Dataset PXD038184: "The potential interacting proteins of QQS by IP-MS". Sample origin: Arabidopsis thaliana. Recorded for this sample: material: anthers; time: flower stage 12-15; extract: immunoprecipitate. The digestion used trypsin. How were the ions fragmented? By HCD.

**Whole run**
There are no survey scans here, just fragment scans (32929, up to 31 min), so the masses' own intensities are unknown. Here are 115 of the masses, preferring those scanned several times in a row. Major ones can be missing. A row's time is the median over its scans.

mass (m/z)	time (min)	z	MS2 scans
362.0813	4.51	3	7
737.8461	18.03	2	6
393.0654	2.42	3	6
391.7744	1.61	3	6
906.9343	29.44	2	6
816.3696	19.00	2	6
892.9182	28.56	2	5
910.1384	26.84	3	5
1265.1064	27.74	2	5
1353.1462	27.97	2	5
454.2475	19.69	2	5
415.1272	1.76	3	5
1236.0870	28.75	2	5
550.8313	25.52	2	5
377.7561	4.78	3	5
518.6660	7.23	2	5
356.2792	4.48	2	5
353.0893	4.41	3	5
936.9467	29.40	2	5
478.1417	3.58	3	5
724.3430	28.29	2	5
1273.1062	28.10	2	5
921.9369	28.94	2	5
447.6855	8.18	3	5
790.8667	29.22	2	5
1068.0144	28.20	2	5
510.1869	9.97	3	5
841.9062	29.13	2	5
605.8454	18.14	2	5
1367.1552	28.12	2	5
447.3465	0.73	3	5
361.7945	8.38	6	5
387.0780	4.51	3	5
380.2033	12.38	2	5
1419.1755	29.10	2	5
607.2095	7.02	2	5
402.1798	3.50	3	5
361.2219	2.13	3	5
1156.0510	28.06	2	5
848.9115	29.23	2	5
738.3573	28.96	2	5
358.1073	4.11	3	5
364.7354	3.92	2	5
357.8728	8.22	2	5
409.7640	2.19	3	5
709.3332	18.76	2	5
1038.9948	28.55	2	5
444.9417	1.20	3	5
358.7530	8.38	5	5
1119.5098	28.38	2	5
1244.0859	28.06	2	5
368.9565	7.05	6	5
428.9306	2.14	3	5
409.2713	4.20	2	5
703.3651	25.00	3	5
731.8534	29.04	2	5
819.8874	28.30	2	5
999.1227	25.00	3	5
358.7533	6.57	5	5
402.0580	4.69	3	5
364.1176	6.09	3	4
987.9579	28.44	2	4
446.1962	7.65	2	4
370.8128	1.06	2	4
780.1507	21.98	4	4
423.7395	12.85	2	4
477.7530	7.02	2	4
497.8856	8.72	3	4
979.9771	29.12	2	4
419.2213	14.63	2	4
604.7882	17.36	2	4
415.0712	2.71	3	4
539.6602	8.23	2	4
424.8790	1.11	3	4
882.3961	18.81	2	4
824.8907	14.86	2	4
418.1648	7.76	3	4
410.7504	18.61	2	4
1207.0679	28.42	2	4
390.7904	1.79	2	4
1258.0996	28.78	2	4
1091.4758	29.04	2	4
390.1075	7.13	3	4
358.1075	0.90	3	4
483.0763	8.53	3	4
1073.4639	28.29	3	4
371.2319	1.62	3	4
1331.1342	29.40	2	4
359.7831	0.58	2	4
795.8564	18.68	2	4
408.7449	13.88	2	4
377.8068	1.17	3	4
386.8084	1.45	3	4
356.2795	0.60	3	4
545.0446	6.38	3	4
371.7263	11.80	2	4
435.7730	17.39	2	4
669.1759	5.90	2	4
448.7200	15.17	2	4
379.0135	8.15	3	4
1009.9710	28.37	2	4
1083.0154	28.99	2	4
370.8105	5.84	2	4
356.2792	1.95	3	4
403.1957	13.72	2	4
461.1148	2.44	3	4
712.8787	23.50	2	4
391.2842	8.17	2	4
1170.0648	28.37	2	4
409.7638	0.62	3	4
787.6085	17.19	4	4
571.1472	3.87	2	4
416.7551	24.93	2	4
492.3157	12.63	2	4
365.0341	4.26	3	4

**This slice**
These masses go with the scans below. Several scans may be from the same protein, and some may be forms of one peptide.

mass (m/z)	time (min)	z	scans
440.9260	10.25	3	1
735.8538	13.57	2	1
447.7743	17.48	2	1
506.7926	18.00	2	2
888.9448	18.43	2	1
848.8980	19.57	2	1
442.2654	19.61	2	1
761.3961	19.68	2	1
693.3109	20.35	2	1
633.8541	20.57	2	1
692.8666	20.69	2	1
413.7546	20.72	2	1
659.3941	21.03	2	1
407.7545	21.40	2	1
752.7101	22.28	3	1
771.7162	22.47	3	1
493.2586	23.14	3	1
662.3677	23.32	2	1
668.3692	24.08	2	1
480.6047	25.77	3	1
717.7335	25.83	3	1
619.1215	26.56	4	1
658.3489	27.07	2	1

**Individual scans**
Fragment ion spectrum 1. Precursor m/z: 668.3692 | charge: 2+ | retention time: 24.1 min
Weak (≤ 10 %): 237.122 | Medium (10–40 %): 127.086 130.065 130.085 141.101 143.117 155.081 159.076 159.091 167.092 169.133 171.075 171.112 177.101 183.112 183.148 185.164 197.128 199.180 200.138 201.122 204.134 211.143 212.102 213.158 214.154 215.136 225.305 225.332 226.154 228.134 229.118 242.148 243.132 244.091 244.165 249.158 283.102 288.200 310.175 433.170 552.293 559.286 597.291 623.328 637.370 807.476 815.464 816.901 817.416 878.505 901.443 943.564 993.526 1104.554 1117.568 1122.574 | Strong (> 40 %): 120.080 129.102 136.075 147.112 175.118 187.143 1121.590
Fragment ions:
  175.12 y1 +R
  288.20 y2 +L
  637.37 y5 +YSV
  807.48 y7 +GL
  878.51 y8 +A
  993.53 y9 +D
  1121.59 y10 +Q
  215.14 b2 +TI
  1104.55 y10-17
  552.29 y10-18^2
  197.13 b2-18
  187.14 a2
  242.15 AGL internal
  244.09 DAG internal
  136.08 Imm-Y
Rank 1: TIQDAGLYSVLR (confidence 99%)
Source protein: Beta-galactosidase 7 (BGAL7, Q9SCV5)

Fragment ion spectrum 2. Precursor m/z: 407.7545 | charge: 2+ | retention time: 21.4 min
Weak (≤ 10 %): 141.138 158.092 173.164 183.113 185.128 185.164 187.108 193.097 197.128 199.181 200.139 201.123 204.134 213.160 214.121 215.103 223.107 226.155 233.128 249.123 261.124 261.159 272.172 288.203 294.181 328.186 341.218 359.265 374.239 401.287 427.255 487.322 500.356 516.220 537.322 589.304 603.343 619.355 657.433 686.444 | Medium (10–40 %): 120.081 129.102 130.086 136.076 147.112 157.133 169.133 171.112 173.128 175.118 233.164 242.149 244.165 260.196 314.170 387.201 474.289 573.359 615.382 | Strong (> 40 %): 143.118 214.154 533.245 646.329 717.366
Fragment ions:
  147.11 y1 +K
  260.20 y2 +L
  359.27 y3 +V
  474.29 y4 +D
  573.36 y5 +V
  686.44 y6 +L
  242.15 b2 +[+57.0215]-AL
  341.22 b3 +V
  129.10 y1-18
  130.09 y1-17
  214.15 a2
  314.17 VDV internal
  328.19 LVD internal
  427.26 LVDV internal
Rank 1: [+57.0215]-ALVDVLK (confidence 85%); alternatively something unlisted (confidence 15%)
Source protein: At1g21440 (At1g21440, Q501F7)

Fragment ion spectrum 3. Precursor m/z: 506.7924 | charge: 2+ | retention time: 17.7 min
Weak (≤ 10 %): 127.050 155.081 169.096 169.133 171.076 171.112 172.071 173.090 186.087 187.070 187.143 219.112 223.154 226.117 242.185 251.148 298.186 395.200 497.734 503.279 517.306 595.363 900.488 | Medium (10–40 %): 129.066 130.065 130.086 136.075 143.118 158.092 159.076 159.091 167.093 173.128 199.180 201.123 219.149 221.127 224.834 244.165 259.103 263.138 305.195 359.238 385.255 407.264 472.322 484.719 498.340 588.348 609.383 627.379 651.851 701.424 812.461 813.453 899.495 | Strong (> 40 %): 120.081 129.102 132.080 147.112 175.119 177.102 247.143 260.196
Fragment ions:
  175.12 y1 +R
  385.26 y3 +PI
  498.34 y4 +L
  627.38 y5 +E
  812.46 y7 +GQ
  899.50 y8 +S
  201.12 b2 +LS
  158.09 y1-17
  173.13 a2
Rank 1: LSGQELPIR (confidence 99%)
Source protein: ATP-citrate synthase alpha chain protein 2 (ACLA-2, O22718)

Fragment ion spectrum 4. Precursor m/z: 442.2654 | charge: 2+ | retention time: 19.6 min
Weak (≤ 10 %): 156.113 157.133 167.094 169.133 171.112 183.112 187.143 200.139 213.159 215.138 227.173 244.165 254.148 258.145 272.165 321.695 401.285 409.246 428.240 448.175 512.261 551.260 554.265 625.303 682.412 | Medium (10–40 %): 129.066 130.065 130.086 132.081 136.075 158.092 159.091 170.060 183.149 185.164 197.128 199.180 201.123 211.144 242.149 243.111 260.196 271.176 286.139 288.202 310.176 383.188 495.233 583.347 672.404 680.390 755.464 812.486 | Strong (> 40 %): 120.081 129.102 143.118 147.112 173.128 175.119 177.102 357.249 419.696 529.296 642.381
Fragment ions:
  147.11 y1 +K
  260.20 y2 +L
  357.25 y3 +P
  529.30 y4 +D[+57.0215]
  642.38 y5 +I
  321.70 y5^2
  755.46 y6 +I
  812.49 y7 +G
  129.07 b2 +AG
  242.15 b3 +I
  129.10 y1-18
  130.09 y1-17
Rank 1: AGIID[+57.0215]PLK (confidence 90%)
Source protein: Chaperonin CPN60, mitochondrial (CPN60, P29197) (or a close relative)

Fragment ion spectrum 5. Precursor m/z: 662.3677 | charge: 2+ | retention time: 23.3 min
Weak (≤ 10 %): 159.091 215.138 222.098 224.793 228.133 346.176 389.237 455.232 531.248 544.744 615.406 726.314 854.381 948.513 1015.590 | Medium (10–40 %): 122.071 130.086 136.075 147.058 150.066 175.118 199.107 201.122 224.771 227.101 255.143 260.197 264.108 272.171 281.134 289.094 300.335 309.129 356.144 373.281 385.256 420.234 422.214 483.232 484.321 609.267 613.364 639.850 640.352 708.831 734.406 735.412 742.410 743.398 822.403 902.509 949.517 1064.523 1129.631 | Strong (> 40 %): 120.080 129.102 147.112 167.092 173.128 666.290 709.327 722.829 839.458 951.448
Fragment ions:
  147.11 y1 +K
  260.20 y2 +I
  373.28 y3 +L
  615.41 y5 +IE
  902.51 y8 +TAD
  1015.59 y9 +I
  1129.63 y10 +N
  309.13 b2 +H[+57.0215]N
  422.21 b3 +I
  709.33 b6 +TAD
  822.40 b7 +I
  951.45 b8 +E
  1064.52 b9 +L
  129.10 y1-18
  130.09 y1-17
  484.32 y4-18
  167.09 a1
  281.13 a2
Rank 1: H[+57.0215]NITADIELIK (confidence 45%); alternatively [+57.0215]-HNITADIELIK (confidence 40%)
Source protein: Probable cinnamyl alcohol dehydrogenase 9 (CAD9, P42734)

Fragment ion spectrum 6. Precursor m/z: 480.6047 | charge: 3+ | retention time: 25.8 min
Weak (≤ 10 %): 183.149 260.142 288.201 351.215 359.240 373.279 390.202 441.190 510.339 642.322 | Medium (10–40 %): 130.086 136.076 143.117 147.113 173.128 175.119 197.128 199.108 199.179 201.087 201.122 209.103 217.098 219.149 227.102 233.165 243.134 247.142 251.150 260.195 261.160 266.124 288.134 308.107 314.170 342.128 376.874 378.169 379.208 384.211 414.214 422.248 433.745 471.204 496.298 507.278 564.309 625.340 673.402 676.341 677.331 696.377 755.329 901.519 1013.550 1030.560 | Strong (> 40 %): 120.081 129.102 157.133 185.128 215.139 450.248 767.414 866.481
Fragment ions:
  175.12 y1 +R
  288.20 y2 +L
  359.24 y3 +A
  496.30 y4 +H
  625.34 y5 +E
  696.38 y6 +A
  767.41 y7 +A
  384.21 y7^2
  866.48 y8 +V
  433.75 y8^2
  1013.55 y9 +F
  507.28 y9^2
  185.13 b2 +LA
  314.17 b3 +E
  157.13 a2
  201.09 AE internal
  209.10 HA internal
  215.14 EI-28 internal
  219.15 FV-28 internal
  233.17 IF-28 internal
  243.13 EI internal
  247.14 FV internal
  261.16 IF internal
  390.20 EIF internal
  120.08 Imm-F
Rank 1: LAEIFVAAEHALR (confidence 99%)
Source protein: Trafficking protein particle complex II-specific subunit 130 homolog (TRS130, F4K0C4)

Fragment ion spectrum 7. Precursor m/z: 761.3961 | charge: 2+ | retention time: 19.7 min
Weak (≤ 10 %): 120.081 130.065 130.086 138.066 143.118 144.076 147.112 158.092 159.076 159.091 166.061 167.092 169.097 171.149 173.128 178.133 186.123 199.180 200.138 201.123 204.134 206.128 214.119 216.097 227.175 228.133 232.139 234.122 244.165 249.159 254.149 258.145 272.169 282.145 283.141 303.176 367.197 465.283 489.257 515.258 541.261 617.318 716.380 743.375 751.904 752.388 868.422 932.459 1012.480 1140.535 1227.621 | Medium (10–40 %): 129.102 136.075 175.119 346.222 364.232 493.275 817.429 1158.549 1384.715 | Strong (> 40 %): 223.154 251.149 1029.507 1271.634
Fragment ions:
  175.12 y1 +R
  232.14 y2 +G
  303.18 y3 +A
  489.26 y4 +W
  617.32 y5 +Q
  716.38 y6 +V
  817.43 y7 +T
  932.46 y8 +D
  1029.51 y9 +P
  515.26 y9^2
  1158.55 y10 +E
  1271.63 y11 +L
  1384.72 y12 +L
  251.15 b2 +HL
  364.23 b3 +L
  493.28 b4 +E
  158.09 y1-17
  1012.48 y9-17
  1140.54 y10-18
  346.22 b3-18
  223.15 a2
  465.28 a4
  752.39 parent-18^2
  173.13 TV-28 internal
  199.18 LL-28 internal
  200.14 VQ-28 internal
  201.12 TV internal
  227.18 LL internal
  228.13 VQ internal
  541.26 PDTVQ internal
  159.09 Imm-W
Rank 1: HLLEPDTVQWAGR (confidence 99%)
Source protein: UDP-D-apiose/UDP-D-xylose synthase 2 (AXS2, Q9SGE0)

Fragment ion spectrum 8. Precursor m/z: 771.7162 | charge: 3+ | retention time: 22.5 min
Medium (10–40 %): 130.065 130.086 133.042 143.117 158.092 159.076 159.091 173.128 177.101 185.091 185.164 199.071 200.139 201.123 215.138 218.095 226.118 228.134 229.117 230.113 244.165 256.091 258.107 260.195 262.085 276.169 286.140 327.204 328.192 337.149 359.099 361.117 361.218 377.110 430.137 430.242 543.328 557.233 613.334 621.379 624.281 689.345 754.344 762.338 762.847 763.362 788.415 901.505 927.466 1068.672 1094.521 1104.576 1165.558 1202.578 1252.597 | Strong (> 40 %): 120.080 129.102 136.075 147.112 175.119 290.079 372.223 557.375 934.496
Fragment ions:
  147.11 y1 +K
  372.22 y3 +PQ
  689.35 y6 +TTD
  788.42 y7 +V
  258.11 b2 +[+57.0215]-AE
  763.36 b14^2
  129.10 y1-18
  130.09 y1-17
  286.14 y5-17^2
  624.28 b12-18^2
  230.11 a2
  120.08 Imm-F
Rank 1: [+57.0215]-AEEAINHLGADSFLVTTDPQK (confidence 30%); alternatively AE[+57.0215]EAINHLGADSFLVTTDPQK (confidence 10%); alternatively something unlisted (confidence 60%)
Source protein: Probable cinnamyl alcohol dehydrogenase 9 (CAD9, P42734), if the peptide is right

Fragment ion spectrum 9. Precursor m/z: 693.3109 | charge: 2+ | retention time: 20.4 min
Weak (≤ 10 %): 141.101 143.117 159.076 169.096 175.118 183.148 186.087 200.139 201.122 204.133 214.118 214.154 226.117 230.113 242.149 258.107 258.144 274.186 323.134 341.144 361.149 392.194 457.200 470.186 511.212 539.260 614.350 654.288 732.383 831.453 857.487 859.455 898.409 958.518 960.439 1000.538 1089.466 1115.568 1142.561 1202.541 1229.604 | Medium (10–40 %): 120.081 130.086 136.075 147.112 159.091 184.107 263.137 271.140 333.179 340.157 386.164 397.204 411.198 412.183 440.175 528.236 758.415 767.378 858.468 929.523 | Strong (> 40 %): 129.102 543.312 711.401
Fragment ions:
  147.11 y1 +K
  392.19 y3 +C[+71.0371]A
  539.26 y4 +F
  654.29 y5 +D
  767.38 y6 +L
  898.41 y7 +M
  129.10 y1-18
  130.09 y1-17
  200.14 y2-18
  201.12 y2-17
  341.14 b3-18
  470.19 b4-18
  120.08 Imm-F
Rank 1: ETQEMLDFC[+71.0371]AK (confidence 40%); alternatively something unlisted (confidence 60%)
Source protein: Probable cinnamyl alcohol dehydrogenase 9 (CAD9, P42734), if the peptide is right

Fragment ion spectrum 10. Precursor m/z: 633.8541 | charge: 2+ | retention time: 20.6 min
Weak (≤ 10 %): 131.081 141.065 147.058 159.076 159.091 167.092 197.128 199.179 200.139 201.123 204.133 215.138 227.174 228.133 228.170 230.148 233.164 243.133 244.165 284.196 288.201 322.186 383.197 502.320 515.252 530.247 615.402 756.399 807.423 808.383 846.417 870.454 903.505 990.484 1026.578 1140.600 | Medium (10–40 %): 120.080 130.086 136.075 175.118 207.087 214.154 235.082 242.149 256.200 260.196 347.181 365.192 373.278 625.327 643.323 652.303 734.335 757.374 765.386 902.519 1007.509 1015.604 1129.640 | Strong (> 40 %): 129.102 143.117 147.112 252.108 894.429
Fragment ions:
  147.11 y1 +K
  260.20 y2 +I
  373.28 y3 +L
  502.32 y4 +E
  615.40 y5 +I
  902.52 y8 +TAD
  1015.60 y9 +I
  1129.64 y10 +N
  252.11 b2 +HN
  365.19 b3 +I
  652.30 b6 +TAD
  765.39 b7 +I
  383.20 b7^2
  894.43 b8 +E
  1007.51 b9 +L
  129.10 y1-18
  130.09 y1-17
  235.08 b2-17
  347.18 b3-18
  990.48 b9-17
  197.13 IT-18 internal
  199.18 LI-28 internal
  200.14 NI-28 internal
  215.14 IT internal
  227.17 LI internal
  228.13 NI internal
  243.13 IE internal
Rank 1: HNITADIELIK (confidence 99%)
Source protein: Probable cinnamyl alcohol dehydrogenase 9 (CAD9, P42734)

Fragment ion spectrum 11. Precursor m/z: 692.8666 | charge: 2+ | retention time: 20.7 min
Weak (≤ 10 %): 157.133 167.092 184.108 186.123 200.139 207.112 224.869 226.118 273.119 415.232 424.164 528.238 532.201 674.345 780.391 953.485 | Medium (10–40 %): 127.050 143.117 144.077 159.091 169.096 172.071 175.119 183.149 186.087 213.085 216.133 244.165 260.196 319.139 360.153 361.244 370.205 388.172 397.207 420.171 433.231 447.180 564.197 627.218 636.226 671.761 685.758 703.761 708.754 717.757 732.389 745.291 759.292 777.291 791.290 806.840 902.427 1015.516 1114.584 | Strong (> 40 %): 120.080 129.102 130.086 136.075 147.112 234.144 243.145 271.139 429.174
Fragment ions:
  147.11 y1 +K
  244.17 y2 +P
  902.43 y8
  1015.52 y9 +I
  1114.58 y10 +V
  172.07 b1 +[+57.0215]-N
  271.14 b2 +V
  370.21 b3 +V
  129.10 y1-18
  130.09 y1-17
  144.08 a1
  243.15 a2
  226.12 GAP internal
  159.09 Imm-W
Rank 1: [+57.0215]-NVVIEQSWGAPK (confidence 85%); alternatively something unlisted (confidence 15%)
Source protein: Chaperonin CPN60, mitochondrial (CPN60, P29197)

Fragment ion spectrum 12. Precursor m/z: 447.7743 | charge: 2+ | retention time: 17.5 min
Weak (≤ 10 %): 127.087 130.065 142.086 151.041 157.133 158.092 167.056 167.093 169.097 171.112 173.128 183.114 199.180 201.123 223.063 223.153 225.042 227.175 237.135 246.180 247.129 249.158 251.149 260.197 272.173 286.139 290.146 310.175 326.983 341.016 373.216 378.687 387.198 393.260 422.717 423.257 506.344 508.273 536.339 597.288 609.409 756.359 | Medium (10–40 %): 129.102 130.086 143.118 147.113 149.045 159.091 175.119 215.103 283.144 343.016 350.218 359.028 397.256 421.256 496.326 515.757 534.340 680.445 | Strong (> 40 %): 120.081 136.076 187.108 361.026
Fragment ions:
  147.11 y1 +K
  260.20 y2 +I
  397.26 y3 +H
  496.33 y4 +V
  609.41 y5 +L
  680.45 y6 +A
  215.10 b2 +DV
  286.14 b3 +A
  129.10 y1-18
  130.09 y1-17
  187.11 a2
  350.22 LVH internal
  421.26 ALVH internal
Rank 1: DVALVHIK (confidence 99%)
Source protein: NAD-dependent epimerase/dehydratase domain-containing protein (At1g09490, A0A178WBP0)

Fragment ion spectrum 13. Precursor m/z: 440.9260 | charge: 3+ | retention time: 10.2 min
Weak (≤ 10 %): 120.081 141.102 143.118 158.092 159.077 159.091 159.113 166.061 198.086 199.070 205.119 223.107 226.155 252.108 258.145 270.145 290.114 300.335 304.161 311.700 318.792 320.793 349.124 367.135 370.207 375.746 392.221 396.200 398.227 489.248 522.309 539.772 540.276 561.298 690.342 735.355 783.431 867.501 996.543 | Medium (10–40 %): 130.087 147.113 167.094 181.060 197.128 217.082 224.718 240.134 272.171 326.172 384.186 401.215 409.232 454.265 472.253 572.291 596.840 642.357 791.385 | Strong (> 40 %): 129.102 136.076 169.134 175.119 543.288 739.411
Fragment ions:
  175.12 y1 +R
  304.16 y2 +E
  401.22 y3 +P
  472.25 y4 +A
  543.29 y5 +A
  642.36 y6 +V
  739.41 y7 +P
  370.21 y7^2
  867.50 y8 +K
  996.54 y9 +E
  596.84 y11^2 +PV
  398.23 y11^3
  226.16 b2 +KP
  454.27 b4 +VE
  158.09 y1-17
  384.19 y3-17
  240.13 AAP internal
  326.17 PVE internal
Rank 1: KPVEKPVAAPER (confidence 99%)
Source protein: Nuclear transport factor 2 (NTF2) family protein with RNA binding (RRM-RBD-RNP motifs) domain-containing protein (At2g03640, F4IT98)

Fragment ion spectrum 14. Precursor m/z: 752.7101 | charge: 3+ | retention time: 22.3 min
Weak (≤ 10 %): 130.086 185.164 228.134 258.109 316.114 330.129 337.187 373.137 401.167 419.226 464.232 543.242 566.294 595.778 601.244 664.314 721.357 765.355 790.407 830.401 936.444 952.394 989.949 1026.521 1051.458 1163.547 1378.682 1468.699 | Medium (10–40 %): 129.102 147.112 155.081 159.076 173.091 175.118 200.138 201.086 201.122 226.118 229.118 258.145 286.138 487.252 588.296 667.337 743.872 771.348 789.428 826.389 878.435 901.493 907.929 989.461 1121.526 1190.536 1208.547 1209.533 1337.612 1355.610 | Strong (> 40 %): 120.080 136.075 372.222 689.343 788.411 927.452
Fragment ions:
  147.11 y1 +K
  372.22 y3 +PQ
  487.25 y4 +D
  588.30 y5 +T
  689.34 y6 +T
  788.41 y7 +V
  901.49 y8 +L
  1378.68 y13
  201.09 b2 +AE
  330.13 b3 +E
  401.17 b4 +A
  765.36 b7 +INH
  878.44 b8 +L
  1121.53 b11 +GAD
  1208.55 b12 +S
  1355.61 b13 +F
  1468.70 b14 +L
  129.10 y1-18
  130.09 y1-17
  258.15 y2-17
  286.14 y5-17^2
  989.46 b10-17
  1190.54 b12-18
  595.78 b12-18^2
  1337.61 b13-18
  826.39 b16-17^2
  173.09 a2
  200.14 IN-28 internal
  201.12 VT internal
  226.12 PQ internal
  228.13 IN internal
  120.08 Imm-F
Rank 1: AEEAINHLGADSFLVTTDPQK (confidence 99%)
Source protein: Probable cinnamyl alcohol dehydrogenase 9 (CAD9, P42734)

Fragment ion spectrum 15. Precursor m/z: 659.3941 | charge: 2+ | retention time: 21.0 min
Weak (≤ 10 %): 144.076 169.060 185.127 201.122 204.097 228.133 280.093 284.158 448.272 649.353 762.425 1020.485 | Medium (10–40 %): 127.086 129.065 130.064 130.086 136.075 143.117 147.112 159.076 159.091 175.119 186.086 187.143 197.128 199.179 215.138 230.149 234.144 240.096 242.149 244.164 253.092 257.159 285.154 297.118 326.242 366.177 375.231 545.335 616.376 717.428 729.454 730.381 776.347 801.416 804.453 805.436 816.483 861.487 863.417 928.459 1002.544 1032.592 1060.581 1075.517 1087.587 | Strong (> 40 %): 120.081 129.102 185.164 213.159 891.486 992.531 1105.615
Fragment ions:
  175.12 y1 +R
  375.23 y3 +LS
  545.34 y5 +AV
  616.38 y6 +A
  717.43 y7 +T
  804.45 y8 +S
  891.49 y9 +S
  992.53 y10 +T
  1105.62 y11 +L
  213.16 b2 +VI
  326.24 b3 +L
  185.16 a2
  242.15 AAV internal
Rank 1: VILTSSTAAVLSR (confidence 90%)
Source protein: NAD-dependent epimerase/dehydratase domain-containing protein (At1g09490, A0A178WBP0)

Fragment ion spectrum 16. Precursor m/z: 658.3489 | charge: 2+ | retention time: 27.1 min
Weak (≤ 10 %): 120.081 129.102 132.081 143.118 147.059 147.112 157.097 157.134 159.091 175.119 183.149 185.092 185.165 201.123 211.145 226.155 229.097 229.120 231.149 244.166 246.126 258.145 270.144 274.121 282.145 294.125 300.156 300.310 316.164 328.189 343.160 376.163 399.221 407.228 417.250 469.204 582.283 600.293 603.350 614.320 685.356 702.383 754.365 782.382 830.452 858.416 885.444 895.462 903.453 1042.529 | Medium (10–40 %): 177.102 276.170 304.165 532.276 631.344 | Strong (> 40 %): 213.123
Fragment ions:
  213.12 y2 +PP
  300.16 y3 +S
  614.32 y6 +NSL
  685.36 y7 +A
  304.17 b2 +[+57.0215]-FV
  417.25 b3 +I
  532.28 b4 +D
  631.34 b5 +V
  702.38 b6 +A
  903.45 b8 +NS
  282.15 y3-18
  885.44 b8-18
  177.10 a1
  276.17 a2
  603.35 a5
  157.10 SP-28 internal
  185.09 SP internal
  201.12 SL internal
  229.12 ID internal
  328.19 VID internal
  399.22 IDVA internal
  120.08 Imm-F
Rank 1: [+57.0215]-FVIDVANSLSPP (confidence 75%); alternatively something unlisted (confidence 25%)
Source protein: Probable cinnamyl alcohol dehydrogenase 9 (CAD9, P42734), if the peptide is right

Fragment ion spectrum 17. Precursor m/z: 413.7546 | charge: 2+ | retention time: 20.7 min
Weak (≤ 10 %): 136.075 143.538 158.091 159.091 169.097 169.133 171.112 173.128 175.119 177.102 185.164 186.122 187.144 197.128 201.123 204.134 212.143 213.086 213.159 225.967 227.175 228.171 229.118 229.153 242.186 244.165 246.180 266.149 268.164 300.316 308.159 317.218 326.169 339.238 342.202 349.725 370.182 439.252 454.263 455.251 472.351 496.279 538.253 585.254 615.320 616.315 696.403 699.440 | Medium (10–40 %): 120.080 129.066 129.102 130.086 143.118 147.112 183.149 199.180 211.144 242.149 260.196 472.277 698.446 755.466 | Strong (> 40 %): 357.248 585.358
Compared with scan 4, the neutral mass is about 57.02 Da lighter. The peaks in common include that scan's b2, b3, y1, y2 and y3. Moved by the same mass: that scan's y4 to 472.28, y5 to 585.36, y6 to 698.45, y7 to 755.47.
Fragment ions:
  147.11 y1 +K
  260.20 y2 +L
  357.25 y3 +P
  472.28 y4 +D
  585.36 y5 +I
  698.45 y6 +I
  349.73 y6^2
  755.47 y7 +G
  129.07 b2 +AG
  242.15 b3 +I
  129.10 y1-18
  130.09 y1-17
  242.19 y2-18
  339.24 y3-18
  454.26 y4-18
  455.25 y4-17
  143.12 GI-28 internal
  171.11 GI internal
  183.15 PL-28 internal
  199.18 II-28 internal
  201.12 ID-28 internal
  211.14 PL internal
  213.09 DP internal
  227.18 II internal
  229.12 ID internal
  326.17 IDP internal
  342.20 IID internal
  439.25 IIDP internal
Rank 1: AGIIDPLK (confidence 99%)
Source protein: Chaperonin CPN60, mitochondrial (CPN60, P29197) (or a close relative)

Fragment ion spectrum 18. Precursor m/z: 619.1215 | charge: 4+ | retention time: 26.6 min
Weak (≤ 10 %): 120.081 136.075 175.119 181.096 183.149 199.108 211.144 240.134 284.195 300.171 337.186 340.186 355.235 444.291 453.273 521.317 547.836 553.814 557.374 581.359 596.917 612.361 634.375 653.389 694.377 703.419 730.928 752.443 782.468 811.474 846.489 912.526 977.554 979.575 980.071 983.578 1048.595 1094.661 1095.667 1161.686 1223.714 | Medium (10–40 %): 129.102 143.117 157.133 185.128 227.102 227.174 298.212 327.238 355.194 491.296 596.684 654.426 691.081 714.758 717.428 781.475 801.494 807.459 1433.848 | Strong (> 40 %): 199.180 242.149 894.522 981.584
Fragment ions:
  175.12 y1 +R
  444.29 y4 +VLG
  557.37 y5 +L
  654.43 y6 +P
  801.49 y7 +F
  227.17 b2 +LI
  298.21 b3 +A
  199.18 a2
  242.15 ALG internal
  284.20 LGL internal
  340.19 PLE internal
  355.24 IALG internal
  120.08 Imm-F
Rank 1: LIALGLPE[+57.0215]KPLELPMFPLVLGR (confidence 10%); alternatively LIALGLPEKPLE[+57.0215]LPMFPLVLGR (confidence 10%); alternatively LIALGLPEKPLELPM[+57.0215]FPLVLGR (confidence 5%); alternatively something unlisted (confidence 75%)
Source protein: Probable cinnamyl alcohol dehydrogenase 9 (CAD9, P42734), if the peptide is right

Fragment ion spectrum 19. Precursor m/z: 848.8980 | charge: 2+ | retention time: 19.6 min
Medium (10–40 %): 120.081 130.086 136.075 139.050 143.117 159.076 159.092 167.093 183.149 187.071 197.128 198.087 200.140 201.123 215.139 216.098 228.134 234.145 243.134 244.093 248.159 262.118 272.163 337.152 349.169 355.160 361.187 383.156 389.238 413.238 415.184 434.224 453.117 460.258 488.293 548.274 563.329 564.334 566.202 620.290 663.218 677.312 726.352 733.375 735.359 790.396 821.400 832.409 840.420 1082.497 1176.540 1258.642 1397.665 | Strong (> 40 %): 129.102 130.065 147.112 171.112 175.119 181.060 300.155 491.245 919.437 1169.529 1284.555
Fragment ions:
  147.11 y1 +K
  248.16 y2 +T
  434.22 y4 +GE
  491.25 y5 +G
  677.31 y6 +E[+57.0215]
  790.40 y7 +I
  919.44 y8 +E
  1082.50 y9 +Y
  1169.53 y10 +S
  1284.56 y11 +D
  171.11 b2 +LG
  300.16 b3 +E
  413.24 b4 +L
  129.10 y1-18
  130.09 y1-17
  143.12 a2
  272.16 a3
  159.08 GE-28 internal
  187.07 GE internal
  215.14 EL-28 internal
  216.10 E[+57.0215]G-28 internal
  243.13 EL internal
  244.09 E[+57.0215]G internal
  415.18 GELD internal
  136.08 Imm-Y
Rank 1: LGELDSYEIE[+57.0215]GGETK (confidence 35%); alternatively LGELDSYE[+57.0215]IEGGETK (confidence 30%); alternatively LGELDSYEIEGGE[+57.0215]TK (confidence 5%); alternatively something unlisted (confidence 30%)
Source protein: ATP synthase subunit gamma, mitochondrial (ATPC, Q96250), if the peptide is right

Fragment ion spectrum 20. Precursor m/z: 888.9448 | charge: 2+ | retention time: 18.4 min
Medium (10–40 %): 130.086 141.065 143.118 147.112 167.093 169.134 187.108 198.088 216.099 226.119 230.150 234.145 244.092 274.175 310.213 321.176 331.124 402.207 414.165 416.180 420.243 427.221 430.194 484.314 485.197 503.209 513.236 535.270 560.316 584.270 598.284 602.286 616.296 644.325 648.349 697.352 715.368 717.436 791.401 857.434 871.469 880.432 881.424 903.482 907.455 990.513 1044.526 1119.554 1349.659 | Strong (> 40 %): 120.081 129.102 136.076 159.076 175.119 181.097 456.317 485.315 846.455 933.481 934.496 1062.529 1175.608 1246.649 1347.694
Fragment ions:
  147.11 y1 +K
  234.15 y2 +S
  321.18 y3 +S
  420.24 y4 +V
  535.27 y5 +D
  648.35 y6 +I
  846.46 y8 +PT
  933.48 y9 +S
  1062.53 y10 +E
  1175.61 y11 +I
  1246.65 y12 +A
  1347.69 y13 +T
  187.11 b2 +VS
  430.19 b4 +GE[+57.0215]
  602.29 b6 +TA
  715.37 b7 +I
  129.10 y1-18
  130.09 y1-17
  1044.53 y10-18
  226.12 b3-18
  513.24 b5-18
  584.27 b6-18
  697.35 b7-18
  880.43 parent-17^2
  331.12 SGE[+57.0215] internal
  427.22 IESP internal
Rank 1: VSGE[+57.0215]TAIESPTIDVSSK (confidence 70%); alternatively something unlisted (confidence 30%)
Source protein: UDP-D-apiose/UDP-D-xylose synthase 2 (AXS2, Q9SGE0), if the peptide is right

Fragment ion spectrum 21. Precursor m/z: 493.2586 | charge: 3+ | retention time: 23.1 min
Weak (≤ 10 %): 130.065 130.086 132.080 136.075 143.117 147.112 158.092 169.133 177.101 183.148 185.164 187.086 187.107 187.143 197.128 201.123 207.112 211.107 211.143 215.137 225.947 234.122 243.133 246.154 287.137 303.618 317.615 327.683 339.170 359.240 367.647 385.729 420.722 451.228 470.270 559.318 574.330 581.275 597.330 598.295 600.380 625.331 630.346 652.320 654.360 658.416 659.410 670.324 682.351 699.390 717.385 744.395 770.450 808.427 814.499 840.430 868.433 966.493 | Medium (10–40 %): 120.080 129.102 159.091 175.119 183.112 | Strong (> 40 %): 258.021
Fragment ions:
  175.12 y1 +R
  451.23 y3 +FE
  598.30 y4 +F
  808.43 y6 +PI
  966.49 y8 +SA
  670.32 b6
  652.32 b11^2
  158.09 y1-17
  287.14 y2-17
  581.28 b5-18
  129.10 a1
  120.08 Imm-F
Rank 1: [+57.0215]-VFAHSAPIFFER (confidence 25%); alternatively VFAH[+57.0215]SAPIFFER (confidence 15%); alternatively something unlisted (confidence 60%)
Source protein: Uncharacterized protein (DL4070W, F4JKZ9), if the peptide is right

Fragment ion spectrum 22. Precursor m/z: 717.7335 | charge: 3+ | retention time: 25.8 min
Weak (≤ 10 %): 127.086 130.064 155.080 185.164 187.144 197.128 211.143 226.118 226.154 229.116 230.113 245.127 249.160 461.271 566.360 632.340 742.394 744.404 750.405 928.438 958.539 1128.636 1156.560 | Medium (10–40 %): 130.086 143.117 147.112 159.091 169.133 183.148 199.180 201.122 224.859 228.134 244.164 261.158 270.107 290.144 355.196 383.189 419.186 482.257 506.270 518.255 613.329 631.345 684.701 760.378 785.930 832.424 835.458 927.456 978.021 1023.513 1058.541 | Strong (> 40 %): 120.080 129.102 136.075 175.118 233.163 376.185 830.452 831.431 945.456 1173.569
Fragment ions:
  175.12 y1 +R
  506.27 y4 +PAY
  830.45 y7 +PNI
  958.54 y8 +K
  1128.64 y10 +GI
  750.41 y13^2 +EEL
  785.93 y14^2 +A
  835.46 y15^2 +V
  978.02 y18^2 +GDI
  684.70 y19^3 +P
  197.13 b2 +VP
  482.26 b5 +GDI
  1023.51 b10
  245.13 y4-17^2
  169.13 a2
  226.15 a3
  270.11 PGD internal
  383.19 PGDI internal
  136.08 Imm-Y
Rank 1: VPGDIVAEELGIKPNIPAYR (confidence 90%)
Source protein: GDSL esterase/lipase EXL1 (EXL1, Q94CH8)

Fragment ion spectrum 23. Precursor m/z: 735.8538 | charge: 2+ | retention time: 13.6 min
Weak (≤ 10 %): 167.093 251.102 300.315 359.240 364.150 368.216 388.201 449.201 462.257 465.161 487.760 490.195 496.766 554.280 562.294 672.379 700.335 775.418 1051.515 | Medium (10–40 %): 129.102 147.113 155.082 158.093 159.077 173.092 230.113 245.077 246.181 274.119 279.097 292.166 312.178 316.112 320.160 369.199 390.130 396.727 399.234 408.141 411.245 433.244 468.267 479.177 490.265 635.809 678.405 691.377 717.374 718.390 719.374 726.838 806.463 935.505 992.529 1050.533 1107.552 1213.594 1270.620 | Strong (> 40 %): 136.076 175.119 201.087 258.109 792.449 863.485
Fragment ions:
  175.12 y1 +R
  369.20 y2 +H[+57.0215]
  468.27 y3 +V
  368.22 y6^2 +PGI
  792.45 y7 +G
  396.73 y7^2
  863.49 y8 +A
  992.53 y9 +E
  496.77 y9^2
  1107.55 y10 +D
  554.28 y10^2
  1270.62 y11 +Y
  635.81 y11^2
  700.34 y12^2 +E
  201.09 b2 +AE
  364.15 b3 +Y
  479.18 b4 +D
  158.09 y1-17
  775.42 y7-17
  487.76 y9-18^2
  173.09 a2
  155.08 GP internal
  245.08 DE internal
  251.10 YD-28 internal
  258.11 EAG internal
  279.10 YD internal
  316.11 DEA internal
  390.13 EYD-18 internal
  408.14 EYD internal
  136.08 Imm-Y
Rank 1: AEYDEAGPGIVH[+57.0215]R (confidence 60%); alternatively something unlisted (confidence 40%)
Source protein: Actin-8 (ACT8, Q96293) (or a close relative), if the peptide is right

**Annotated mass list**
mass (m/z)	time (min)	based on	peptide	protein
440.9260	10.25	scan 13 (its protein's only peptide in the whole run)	KPVEKPVAAPER	Nuclear transport factor 2 (NTF2) family protein with RNA binding (RRM-RBD-RNP motifs) domain-containing protein (F4IT98) (rests on one peptide)
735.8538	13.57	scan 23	AEYDEAGPGIVH[+57.0215]R (uncertain)	ACT8 (or a close relative), if the peptide is right
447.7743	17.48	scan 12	DVALVHIK	NAD-dependent epimerase/dehydratase domain-containing protein (A0A178WBP0)
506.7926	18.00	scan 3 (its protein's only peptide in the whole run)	LSGQELPIR	ACLA-2 (rests on one peptide)
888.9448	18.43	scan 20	VSGE[+57.0215]TAIESPTIDVSSK (uncertain)	AXS2, if the peptide is right
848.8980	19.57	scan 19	LGELDSYEIE[+57.0215]GGETK (only a guess)	ATPC, if the peptide is right
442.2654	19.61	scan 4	AGIID[+57.0215]PLK	CPN60 (or a close relative)
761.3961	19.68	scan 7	HLLEPDTVQWAGR	AXS2
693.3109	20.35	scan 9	ETQEMLDFC[+71.0371]AK (only a guess)	CAD9, if the peptide is right
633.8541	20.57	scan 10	HNITADIELIK	CAD9
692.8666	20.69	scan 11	[+57.0215]-NVVIEQSWGAPK	CPN60
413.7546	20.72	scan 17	AGIIDPLK	CPN60 (or a close relative)
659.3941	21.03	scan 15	VILTSSTAAVLSR	NAD-dependent epimerase/dehydratase domain-containing protein (A0A178WBP0)
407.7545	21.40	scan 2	[+57.0215]-ALVDVLK	At1g21440 (Q501F7)
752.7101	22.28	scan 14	AEEAINHLGADSFLVTTDPQK	CAD9
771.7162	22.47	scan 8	[+57.0215]-AEEAINHLGADSFLVTTDPQK (only a guess)	CAD9, if the peptide is right
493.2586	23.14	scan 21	[+57.0215]-VFAHSAPIFFER (only a guess)	Uncharacterized protein (F4JKZ9), if the peptide is right
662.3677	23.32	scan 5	H[+57.0215]NITADIELIK (site uncertain)	CAD9
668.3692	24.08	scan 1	TIQDAGLYSVLR	BGAL7
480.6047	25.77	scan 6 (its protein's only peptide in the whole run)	LAEIFVAAEHALR	TRS130 (rests on one peptide)
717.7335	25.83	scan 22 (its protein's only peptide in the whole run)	VPGDIVAEELGIKPNIPAYR	EXL1 (rests on one peptide)
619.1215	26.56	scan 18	LIALGLPE[+57.0215]KPLELPMFPLVLGR (only a guess)	CAD9, if the peptide is right
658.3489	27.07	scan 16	[+57.0215]-FVIDVANSLSPP (uncertain)	CAD9, if the peptide is right

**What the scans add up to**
- Scans 4, 11 and 17: 2 peptides of Chaperonin CPN60, mitochondrial (CPN60, P29197). These scans cover residues 67-78 and 522-529 of its 577 residues. 1 of the peptides could also come from a close relative.
- Scans 5, 10 and 14: 2 peptides of Probable cinnamyl alcohol dehydrogenase 9 (CAD9, P42734). These scans cover residues 220-240 and 319-329 of its 360 residues. Scans 8, 9, 16 and 18 may belong here too.
- Scans 12 and 15: 2 peptides of NAD-dependent epimerase/dehydratase domain-containing protein (At1g09490, A0A178WBP0). These scans cover residues 123-135 and 231-238 of its 322 residues.